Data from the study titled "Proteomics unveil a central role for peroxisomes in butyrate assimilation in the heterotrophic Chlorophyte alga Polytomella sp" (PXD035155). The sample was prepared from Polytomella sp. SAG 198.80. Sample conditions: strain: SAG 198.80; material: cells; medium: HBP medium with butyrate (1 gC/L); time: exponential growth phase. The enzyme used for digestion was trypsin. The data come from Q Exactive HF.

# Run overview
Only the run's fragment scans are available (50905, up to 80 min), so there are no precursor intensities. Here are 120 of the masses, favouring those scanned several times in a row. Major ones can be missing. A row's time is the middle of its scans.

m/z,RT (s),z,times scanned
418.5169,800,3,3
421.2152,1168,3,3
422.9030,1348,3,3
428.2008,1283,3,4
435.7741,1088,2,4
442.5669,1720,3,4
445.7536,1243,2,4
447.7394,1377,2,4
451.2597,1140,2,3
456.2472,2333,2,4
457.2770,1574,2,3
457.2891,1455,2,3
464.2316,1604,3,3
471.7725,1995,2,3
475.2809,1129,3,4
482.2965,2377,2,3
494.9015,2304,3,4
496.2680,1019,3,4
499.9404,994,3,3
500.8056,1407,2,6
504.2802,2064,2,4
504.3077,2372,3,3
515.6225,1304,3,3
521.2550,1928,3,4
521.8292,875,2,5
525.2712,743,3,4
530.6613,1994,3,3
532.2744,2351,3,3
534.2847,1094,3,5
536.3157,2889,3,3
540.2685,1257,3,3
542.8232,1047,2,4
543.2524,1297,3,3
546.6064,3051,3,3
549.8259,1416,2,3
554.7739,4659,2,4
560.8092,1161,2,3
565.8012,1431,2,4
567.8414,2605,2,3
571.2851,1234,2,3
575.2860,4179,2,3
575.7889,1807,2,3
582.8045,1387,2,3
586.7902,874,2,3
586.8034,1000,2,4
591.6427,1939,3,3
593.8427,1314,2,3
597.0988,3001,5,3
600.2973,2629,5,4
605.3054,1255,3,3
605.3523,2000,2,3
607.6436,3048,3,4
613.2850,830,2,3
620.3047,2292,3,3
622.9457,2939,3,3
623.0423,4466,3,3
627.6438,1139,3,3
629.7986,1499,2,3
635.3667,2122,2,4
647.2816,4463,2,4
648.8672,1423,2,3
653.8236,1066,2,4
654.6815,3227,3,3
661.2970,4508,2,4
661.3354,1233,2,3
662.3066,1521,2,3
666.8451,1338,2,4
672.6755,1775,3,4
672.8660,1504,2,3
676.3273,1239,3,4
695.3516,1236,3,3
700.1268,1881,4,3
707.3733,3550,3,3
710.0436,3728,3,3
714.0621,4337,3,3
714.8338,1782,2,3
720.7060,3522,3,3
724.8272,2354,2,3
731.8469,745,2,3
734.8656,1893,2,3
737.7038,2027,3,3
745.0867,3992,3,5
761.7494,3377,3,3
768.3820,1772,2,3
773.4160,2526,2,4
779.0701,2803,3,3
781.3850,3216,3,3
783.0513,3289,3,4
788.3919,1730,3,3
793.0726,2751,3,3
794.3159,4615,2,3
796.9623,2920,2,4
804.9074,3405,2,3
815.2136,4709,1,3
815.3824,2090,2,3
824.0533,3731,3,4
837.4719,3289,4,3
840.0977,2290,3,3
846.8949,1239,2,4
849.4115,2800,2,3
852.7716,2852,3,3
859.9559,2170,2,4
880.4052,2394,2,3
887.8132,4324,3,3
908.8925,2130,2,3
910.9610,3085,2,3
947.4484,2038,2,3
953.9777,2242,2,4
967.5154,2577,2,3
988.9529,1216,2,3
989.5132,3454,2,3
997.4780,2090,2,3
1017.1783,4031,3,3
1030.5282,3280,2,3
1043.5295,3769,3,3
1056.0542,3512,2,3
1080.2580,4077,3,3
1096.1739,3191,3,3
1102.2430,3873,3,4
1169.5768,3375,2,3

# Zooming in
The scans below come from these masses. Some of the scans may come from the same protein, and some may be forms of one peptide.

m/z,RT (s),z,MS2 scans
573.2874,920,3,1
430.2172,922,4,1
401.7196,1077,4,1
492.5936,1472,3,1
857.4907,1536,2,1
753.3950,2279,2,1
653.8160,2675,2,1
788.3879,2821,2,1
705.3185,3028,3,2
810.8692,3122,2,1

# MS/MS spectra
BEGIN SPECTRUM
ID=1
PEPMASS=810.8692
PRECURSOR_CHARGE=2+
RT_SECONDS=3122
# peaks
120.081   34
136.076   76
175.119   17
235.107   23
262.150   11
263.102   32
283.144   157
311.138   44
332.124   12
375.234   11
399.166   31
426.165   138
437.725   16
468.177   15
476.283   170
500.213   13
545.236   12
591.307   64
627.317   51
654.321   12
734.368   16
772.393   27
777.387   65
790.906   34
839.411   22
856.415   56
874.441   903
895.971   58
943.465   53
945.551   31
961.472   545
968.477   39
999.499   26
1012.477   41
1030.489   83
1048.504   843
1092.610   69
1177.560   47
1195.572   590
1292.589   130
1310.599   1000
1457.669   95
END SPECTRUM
Rank 1: YFDFSSPWDTLSR (firm)
Source protein: NADH:ubiquinone oxidoreductase 30kDa subunit domain-containing protein (PPAR00522_LOCUS17998, A0A7S0VFV2, Polytomella parva)
Ions assigned: 120.081: Imm-F | 136.076: Imm-Y | 175.119: y1 | 235.107: internal FS | 262.150: y2 | 263.102: internal FD | 283.144: a2 | 311.138: b2 | 375.234: y3 | 399.166: internal PWD | 426.165: b3 | 437.725: y7^2 | 476.283: y4 | 500.213: internal PWDT | 591.307: y5 | 777.387: y6 | 874.441: y7 | 943.465: y8-18 | 961.472: y8 | 1030.489: y9-18 | 1048.504: y9 | 1177.560: y10-18 | 1195.572: y10 | 1292.589: y11-18 | 1310.599: y11 | 1457.669: y12

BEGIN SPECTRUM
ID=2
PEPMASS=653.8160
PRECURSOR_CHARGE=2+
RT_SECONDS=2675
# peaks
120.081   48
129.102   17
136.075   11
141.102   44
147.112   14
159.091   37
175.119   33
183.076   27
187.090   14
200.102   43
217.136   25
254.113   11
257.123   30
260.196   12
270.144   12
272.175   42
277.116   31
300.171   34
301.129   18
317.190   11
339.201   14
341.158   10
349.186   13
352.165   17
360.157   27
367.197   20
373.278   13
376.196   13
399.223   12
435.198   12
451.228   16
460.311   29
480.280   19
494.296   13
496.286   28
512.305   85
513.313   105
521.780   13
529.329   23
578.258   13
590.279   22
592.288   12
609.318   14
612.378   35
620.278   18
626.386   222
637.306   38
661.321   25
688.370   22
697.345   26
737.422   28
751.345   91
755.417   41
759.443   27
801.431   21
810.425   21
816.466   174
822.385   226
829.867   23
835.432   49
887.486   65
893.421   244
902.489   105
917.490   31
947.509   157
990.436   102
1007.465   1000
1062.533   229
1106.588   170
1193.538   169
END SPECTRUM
Rank 1: IWNAANWFER (firm)
Source protein: NADH:ubiquinone oxidoreductase 30kDa subunit domain-containing protein (PPAR00522_LOCUS17998, A0A7S0VFV2, Polytomella parva)
Ions assigned: 120.081: Imm-F | 159.091: Imm-W | 175.119: y1 | 257.123: internal NAA | 272.175: a2 | 277.116: internal FE | 300.171: b2 | 301.129: internal WN | 451.228: y3 | 620.278: y4-17 | 637.306: y4 | 751.345: y5 | 822.385: y6 | 893.421: y7 | 990.436: y8-17 | 1007.465: y8 | 1193.538: y9

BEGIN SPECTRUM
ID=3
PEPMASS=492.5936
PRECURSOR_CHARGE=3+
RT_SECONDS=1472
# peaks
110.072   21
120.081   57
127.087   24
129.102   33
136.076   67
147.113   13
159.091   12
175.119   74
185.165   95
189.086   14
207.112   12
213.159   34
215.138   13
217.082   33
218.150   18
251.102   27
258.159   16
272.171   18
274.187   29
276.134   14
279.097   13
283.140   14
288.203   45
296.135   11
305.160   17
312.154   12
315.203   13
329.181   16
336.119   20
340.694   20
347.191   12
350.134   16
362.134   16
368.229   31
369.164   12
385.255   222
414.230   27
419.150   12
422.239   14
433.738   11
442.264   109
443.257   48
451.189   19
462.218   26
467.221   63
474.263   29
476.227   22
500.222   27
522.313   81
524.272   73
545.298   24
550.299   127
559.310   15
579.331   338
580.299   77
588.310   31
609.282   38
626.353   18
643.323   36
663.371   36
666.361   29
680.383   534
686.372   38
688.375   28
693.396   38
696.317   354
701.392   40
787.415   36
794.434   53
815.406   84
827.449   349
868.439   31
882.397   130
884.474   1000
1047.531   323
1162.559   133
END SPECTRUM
Rank 1: VLTDYGFTGHPLR (firm)
Source protein: NADH:ubiquinone oxidoreductase 30kDa subunit domain-containing protein (PPAR00522_LOCUS17998, A0A7S0VFV2, Polytomella parva)
Ions assigned: 110.072: Imm-H | 120.081: Imm-F | 136.076: Imm-Y | 175.119: y1 | 185.165: a2 | 189.086: internal TD-28 | 213.159: b2 | 215.138: internal LT | 217.082: internal TD | 251.102: internal DY-28 | 279.097: internal DY | 288.203: y2 | 296.135: internal TGH | 336.119: internal DYG | 340.694: y6^2 | 368.229: y3-17 | 385.255: y3 | 414.230: y7^2 | 433.738: y8-18^2 | 522.313: y4 | 524.272: y9^2 | 579.331: y5 | 680.383: y6 | 827.449: y7 | 884.474: y8 | 1047.531: y9 | 1162.559: y10
Apparently also in the isolation window: VWSFDEAK, 2+, precursor 491.24. Ions: 147.113: y1 | 218.150: y2 | 347.191: y3 | 462.218: y4 | 609.282: y5 | 696.317: y6 | 882.397: y7

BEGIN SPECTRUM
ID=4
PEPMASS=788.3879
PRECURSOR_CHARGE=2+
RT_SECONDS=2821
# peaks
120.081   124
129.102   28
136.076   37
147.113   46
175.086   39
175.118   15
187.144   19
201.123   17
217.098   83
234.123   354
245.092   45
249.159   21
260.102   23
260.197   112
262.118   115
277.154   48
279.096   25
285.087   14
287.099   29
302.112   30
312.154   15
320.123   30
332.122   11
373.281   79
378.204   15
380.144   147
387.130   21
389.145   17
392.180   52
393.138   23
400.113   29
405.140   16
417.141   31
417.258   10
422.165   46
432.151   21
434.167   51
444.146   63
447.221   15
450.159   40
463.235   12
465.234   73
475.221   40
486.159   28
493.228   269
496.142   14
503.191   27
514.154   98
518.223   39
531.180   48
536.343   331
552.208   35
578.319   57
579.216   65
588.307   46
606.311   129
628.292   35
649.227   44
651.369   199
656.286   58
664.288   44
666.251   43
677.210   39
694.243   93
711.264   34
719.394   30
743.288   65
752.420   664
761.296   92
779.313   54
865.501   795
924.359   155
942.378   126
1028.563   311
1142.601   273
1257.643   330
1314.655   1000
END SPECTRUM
Rank 1: NFGDNYLTDYIIK (firm)
Source protein: NADH:ubiquinone oxidoreductase 30kDa subunit domain-containing protein (PPAR00522_LOCUS17998, A0A7S0VFV2, Polytomella parva)
Ions assigned: 120.081: Imm-F | 129.102: y1-18 | 136.076: Imm-Y | 147.113: y1 | 234.123: a2 | 245.092: b2-17 | 249.159: internal YL-28 | 260.197: y2 | 262.118: b2 | 277.154: internal YL | 279.096: internal DY | 287.099: internal GDN | 302.112: b3-17 | 320.123: internal FGD | 373.281: y3 | 378.204: internal YLT | 380.144: internal TDY | 392.180: internal DYI | 393.138: internal DNY | 417.141: b4-17 | 434.167: b4 | 450.159: internal GDNY | 493.228: internal YLTD | 531.180: b5-17 | 536.343: y4 | 651.369: y5 | 694.243: b6-17 | 711.264: b6 | 752.420: y6 | 865.501: y7 | 1028.563: y8 | 1142.601: y9 | 1257.643: y10 | 1314.655: y11

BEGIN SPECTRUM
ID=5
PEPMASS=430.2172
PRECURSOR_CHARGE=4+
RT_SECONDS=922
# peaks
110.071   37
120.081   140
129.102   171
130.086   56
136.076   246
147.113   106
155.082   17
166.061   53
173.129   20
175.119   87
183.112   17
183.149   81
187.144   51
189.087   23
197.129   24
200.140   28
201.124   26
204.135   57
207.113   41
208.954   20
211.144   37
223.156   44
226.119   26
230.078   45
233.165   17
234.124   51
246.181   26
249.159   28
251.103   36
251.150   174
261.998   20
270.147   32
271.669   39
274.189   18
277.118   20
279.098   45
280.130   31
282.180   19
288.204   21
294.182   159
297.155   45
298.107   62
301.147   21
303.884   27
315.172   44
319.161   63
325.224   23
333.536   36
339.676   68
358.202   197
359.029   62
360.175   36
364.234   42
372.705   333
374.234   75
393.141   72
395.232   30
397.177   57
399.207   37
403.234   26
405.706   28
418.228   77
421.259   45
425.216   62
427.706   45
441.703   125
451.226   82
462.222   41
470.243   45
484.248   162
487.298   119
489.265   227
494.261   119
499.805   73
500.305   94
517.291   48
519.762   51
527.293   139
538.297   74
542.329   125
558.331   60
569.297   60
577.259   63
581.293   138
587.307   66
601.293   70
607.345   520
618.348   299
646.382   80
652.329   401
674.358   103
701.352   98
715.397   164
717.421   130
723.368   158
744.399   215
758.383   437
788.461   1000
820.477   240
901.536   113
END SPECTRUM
Rank 1: KMTDKDYIAYDNIK (good)
Source protein: NADH:ubiquinone oxidoreductase 30kDa subunit domain-containing protein (PPAR00522_LOCUS17998, A0A7S0VFV2, Polytomella parva)
Ions assigned: 129.102: y1-18 | 130.086: y1-17 | 136.076: Imm-Y | 147.113: y1 | 360.175: b6^2 | 374.234: y3 | 441.703: b7^2 | 489.265: y4 | 652.329: y5 | 723.368: y6

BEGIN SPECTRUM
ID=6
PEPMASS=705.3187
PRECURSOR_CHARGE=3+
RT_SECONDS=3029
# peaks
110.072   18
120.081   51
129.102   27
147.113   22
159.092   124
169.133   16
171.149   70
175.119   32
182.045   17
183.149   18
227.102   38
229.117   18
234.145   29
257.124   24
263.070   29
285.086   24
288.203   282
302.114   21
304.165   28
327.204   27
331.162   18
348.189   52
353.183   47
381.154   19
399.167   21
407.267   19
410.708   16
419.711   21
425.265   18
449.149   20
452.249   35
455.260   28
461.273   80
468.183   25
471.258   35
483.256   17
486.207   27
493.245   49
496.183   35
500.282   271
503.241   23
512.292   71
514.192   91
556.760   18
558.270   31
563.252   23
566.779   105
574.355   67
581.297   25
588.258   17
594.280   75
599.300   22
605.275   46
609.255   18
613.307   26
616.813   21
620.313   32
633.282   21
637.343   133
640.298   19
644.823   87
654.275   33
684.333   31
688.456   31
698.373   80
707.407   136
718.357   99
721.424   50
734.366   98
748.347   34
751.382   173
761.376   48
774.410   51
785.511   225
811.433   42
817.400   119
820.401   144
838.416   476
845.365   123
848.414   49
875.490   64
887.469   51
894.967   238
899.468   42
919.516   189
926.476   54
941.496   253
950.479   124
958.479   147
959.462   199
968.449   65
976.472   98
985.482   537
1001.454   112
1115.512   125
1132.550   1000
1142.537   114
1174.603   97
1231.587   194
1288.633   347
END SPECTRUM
Rank 1: ETWDM(ox)FGVFFSNHPDLR (firm)
Source protein: NADH:ubiquinone oxidoreductase 30kDa subunit domain-containing protein (PPAR00522_LOCUS17998, A0A7S0VFV2, Polytomella parva)
Ions assigned: 110.072: Imm-H | 120.081: Imm-F | 159.092: Imm-W | 175.119: y1 | 229.117: internal DL | 263.070: internal DM(ox) | 288.203: y2 | 302.114: internal WD | 304.165: internal FGV | 399.167: b3-18 | 410.708: y7-18^2 | 419.711: y7^2 | 449.149: internal WDM(ox) | 483.256: y4-17 | 486.207: internal FSNH | 493.245: y8^2 | 500.282: y4 | 514.192: b4-18 | 558.270: y9-17^2 | 566.779: y9^2 | 620.313: y5-17 | 637.343: y5 | 644.823: y11^2 | 718.357: y12^2 | 751.382: y6 | 820.401: y7-18 | 838.416: y7 | 968.449: y8-17 | 985.482: y8 | 1132.550: y9 | 1288.633: y11

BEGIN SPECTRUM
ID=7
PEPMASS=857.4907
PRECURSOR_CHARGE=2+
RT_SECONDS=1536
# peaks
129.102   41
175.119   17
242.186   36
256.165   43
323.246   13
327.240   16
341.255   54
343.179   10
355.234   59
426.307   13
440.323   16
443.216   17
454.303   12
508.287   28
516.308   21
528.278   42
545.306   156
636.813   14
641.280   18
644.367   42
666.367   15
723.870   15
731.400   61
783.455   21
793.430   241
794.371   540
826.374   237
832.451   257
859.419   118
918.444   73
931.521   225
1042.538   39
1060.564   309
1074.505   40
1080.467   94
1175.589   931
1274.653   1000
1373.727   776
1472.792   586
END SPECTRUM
Rank 1: IKVVVDEVTSVPSVSR (firm)
Source protein: NADH:ubiquinone oxidoreductase 30kDa subunit domain-containing protein (PPAR00522_LOCUS17998, A0A7S0VFV2, Polytomella parva)
Ions assigned: 175.119: y1 | 242.186: b2 | 323.246: b3-18 | 327.240: internal KVV | 341.255: b3 | 426.307: internal KVVV | 440.323: b4 | 443.216: internal VVDE | 528.278: y5-17 | 545.306: y5 | 644.367: y6 | 731.400: y7 | 783.455: b7 | 832.451: y8 | 931.521: y9 | 1060.564: y10 | 1175.589: y11 | 1274.653: y12 | 1373.727: y13 | 1472.792: y14

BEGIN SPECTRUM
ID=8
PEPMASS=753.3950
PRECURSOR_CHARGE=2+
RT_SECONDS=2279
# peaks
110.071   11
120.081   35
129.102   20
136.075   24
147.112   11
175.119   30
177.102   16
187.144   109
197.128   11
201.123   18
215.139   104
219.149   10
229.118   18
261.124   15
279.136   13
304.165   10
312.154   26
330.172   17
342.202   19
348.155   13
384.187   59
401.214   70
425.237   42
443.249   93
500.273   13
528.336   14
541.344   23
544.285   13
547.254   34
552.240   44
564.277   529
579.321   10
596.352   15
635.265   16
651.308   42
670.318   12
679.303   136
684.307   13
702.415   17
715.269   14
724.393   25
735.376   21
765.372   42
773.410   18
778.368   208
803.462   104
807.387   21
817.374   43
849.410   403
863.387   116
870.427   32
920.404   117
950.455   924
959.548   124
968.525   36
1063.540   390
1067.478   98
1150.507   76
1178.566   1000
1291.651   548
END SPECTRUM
Rank 1: TLIDITAVDYPER (firm)
Source protein: NADH:ubiquinone oxidoreductase 30kDa subunit domain-containing protein (PPAR00522_LOCUS17998, A0A7S0VFV2, Polytomella parva)
Ions assigned: 136.075: Imm-Y | 175.119: y1 | 187.144: a2 | 197.128: b2-18 | 201.123: internal ID-28 | 215.139: b2 | 229.118: internal ID | 261.124: internal YP | 304.165: y2 | 342.202: internal LID | 384.187: y3-17 | 401.214: y3 | 425.237: b4-18 | 443.249: b4 | 547.254: y4-17 | 564.277: y4 | 679.303: y5 | 778.368: y6 | 849.410: y7 | 950.455: y8 | 1063.540: y9 | 1178.566: y10 | 1291.651: y11

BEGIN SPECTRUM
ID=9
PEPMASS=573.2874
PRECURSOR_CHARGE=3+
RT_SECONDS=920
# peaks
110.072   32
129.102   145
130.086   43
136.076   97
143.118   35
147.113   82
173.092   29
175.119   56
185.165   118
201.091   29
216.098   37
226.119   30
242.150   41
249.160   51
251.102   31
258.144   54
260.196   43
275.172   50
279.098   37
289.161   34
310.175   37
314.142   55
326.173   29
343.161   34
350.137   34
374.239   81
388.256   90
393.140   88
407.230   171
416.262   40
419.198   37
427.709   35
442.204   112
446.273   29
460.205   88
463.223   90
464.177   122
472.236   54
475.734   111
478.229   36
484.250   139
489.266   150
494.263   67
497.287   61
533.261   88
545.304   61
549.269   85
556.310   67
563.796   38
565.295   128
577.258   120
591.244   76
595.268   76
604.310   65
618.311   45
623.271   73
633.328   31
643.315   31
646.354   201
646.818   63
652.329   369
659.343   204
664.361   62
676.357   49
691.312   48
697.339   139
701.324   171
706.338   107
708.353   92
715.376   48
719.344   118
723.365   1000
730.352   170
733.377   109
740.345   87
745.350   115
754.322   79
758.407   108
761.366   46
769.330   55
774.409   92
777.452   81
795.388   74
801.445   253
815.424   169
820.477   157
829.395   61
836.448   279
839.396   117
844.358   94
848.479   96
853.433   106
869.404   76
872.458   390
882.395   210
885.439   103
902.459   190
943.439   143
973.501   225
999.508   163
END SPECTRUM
Same neutral mass as scan 5, at another charge and at about the same time. The peaks in common include that scan's y1, y3, y4, y5 and y6.
Rank 1: KMTDKDYIAYDNIK (firm)
Source protein: NADH:ubiquinone oxidoreductase 30kDa subunit domain-containing protein (PPAR00522_LOCUS17998, A0A7S0VFV2, Polytomella parva)
Ions assigned: 129.102: y1-18 | 130.086: y1-17 | 136.076: Imm-Y | 147.113: y1 | 260.196: y2 | 343.161: internal DNI | 350.137: internal AYD | 374.239: y3 | 393.140: internal YDN | 460.205: internal TDKD | 464.177: internal AYDN | 472.236: y4-17 | 489.266: y4 | 604.310: b5 | 652.329: y5 | 701.324: b6-18 | 706.338: y6-17 | 719.344: b6 | 723.365: y6 | 836.448: y7 | 882.395: b7 | 999.508: y8

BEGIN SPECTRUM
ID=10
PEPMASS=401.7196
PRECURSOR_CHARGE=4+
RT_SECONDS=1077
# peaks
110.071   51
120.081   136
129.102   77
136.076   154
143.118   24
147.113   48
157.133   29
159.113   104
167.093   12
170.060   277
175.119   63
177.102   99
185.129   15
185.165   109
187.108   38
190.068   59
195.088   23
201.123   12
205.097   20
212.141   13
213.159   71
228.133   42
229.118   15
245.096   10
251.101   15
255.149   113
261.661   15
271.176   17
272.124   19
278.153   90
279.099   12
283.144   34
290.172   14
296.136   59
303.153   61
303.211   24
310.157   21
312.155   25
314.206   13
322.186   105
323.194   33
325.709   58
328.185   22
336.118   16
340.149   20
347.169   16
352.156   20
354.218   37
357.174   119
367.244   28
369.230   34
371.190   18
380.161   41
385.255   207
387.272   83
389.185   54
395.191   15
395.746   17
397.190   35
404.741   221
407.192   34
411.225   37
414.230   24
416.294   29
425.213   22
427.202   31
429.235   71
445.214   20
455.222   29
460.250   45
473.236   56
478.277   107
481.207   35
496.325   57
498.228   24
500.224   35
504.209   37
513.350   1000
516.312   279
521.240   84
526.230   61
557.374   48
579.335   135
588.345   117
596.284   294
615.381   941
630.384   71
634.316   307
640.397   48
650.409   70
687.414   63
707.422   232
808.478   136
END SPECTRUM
Against scan 3, this peptide measures about 128.09 Da heavier. The peaks in common include scan 3's b2. Moved by the same mass: that scan's y1 to 303.211 (y2 here), y2 to 416.294 (y3 here), y3 to 513.350 (y4 here), y4 to 650.409 (y5 here), y5 to 707.422 (y6 here).
Rank 1: VLTDYGFTGHPLRK (firm)
Source protein: NADH:ubiquinone oxidoreductase 30kDa subunit domain-containing protein (PPAR00522_LOCUS17998, A0A7S0VFV2, Polytomella parva)
Ions assigned: 110.071: Imm-H | 120.081: Imm-F | 129.102: y1-18 | 136.076: Imm-Y | 147.113: y1 | 185.165: a2 | 213.159: b2 | 296.136: internal TGH | 303.211: y2 | 314.206: b3 | 325.709: y5^2 | 336.118: internal DYG | 354.218: y6^2 | 367.244: internal PLR | 404.741: y7^2 | 411.225: b4-18 | 416.294: y3 | 429.235: b4 | 478.277: y8^2 | 496.325: y4-17 | 513.350: y4 | 650.409: y5 | 707.422: y6 | 808.478: y7

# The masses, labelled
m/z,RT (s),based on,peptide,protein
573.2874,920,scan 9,KMTDKDYIAYDNIK,NADH:ubiquinone oxidoreductase 30kDa subunit domain-containing protein (A0A7S0VFV2)
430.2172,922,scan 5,KMTDKDYIAYDNIK,NADH:ubiquinone oxidoreductase 30kDa subunit domain-containing protein (A0A7S0VFV2)
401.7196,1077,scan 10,VLTDYGFTGHPLRK,NADH:ubiquinone oxidoreductase 30kDa subunit domain-containing protein (A0A7S0VFV2)
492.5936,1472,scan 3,VLTDYGFTGHPLR,NADH:ubiquinone oxidoreductase 30kDa subunit domain-containing protein (A0A7S0VFV2)
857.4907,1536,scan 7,IKVVVDEVTSVPSVSR,NADH:ubiquinone oxidoreductase 30kDa subunit domain-containing protein (A0A7S0VFV2)
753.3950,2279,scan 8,TLIDITAVDYPER,NADH:ubiquinone oxidoreductase 30kDa subunit domain-containing protein (A0A7S0VFV2)
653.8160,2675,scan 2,IWNAANWFER,NADH:ubiquinone oxidoreductase 30kDa subunit domain-containing protein (A0A7S0VFV2)
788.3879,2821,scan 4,NFGDNYLTDYIIK,NADH:ubiquinone oxidoreductase 30kDa subunit domain-containing protein (A0A7S0VFV2)
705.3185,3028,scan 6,ETWDM(ox)FGVFFSNHPDLR,NADH:ubiquinone oxidoreductase 30kDa subunit domain-containing protein (A0A7S0VFV2)
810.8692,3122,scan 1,YFDFSSPWDTLSR,NADH:ubiquinone oxidoreductase 30kDa subunit domain-containing protein (A0A7S0VFV2)

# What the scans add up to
- Scans 1, 2, 3, 4, 5, 6, 7, 8, 9 and 10: 9 peptides of NADH:ubiquinone oxidoreductase 30kDa subunit domain-containing protein (PPAR00522_LOCUS17998, A0A7S0VFV2, Polytomella parva). These scans cover residues 37-63, 112-124, 145-187, 189-202 and 234-246 of its 246 residues.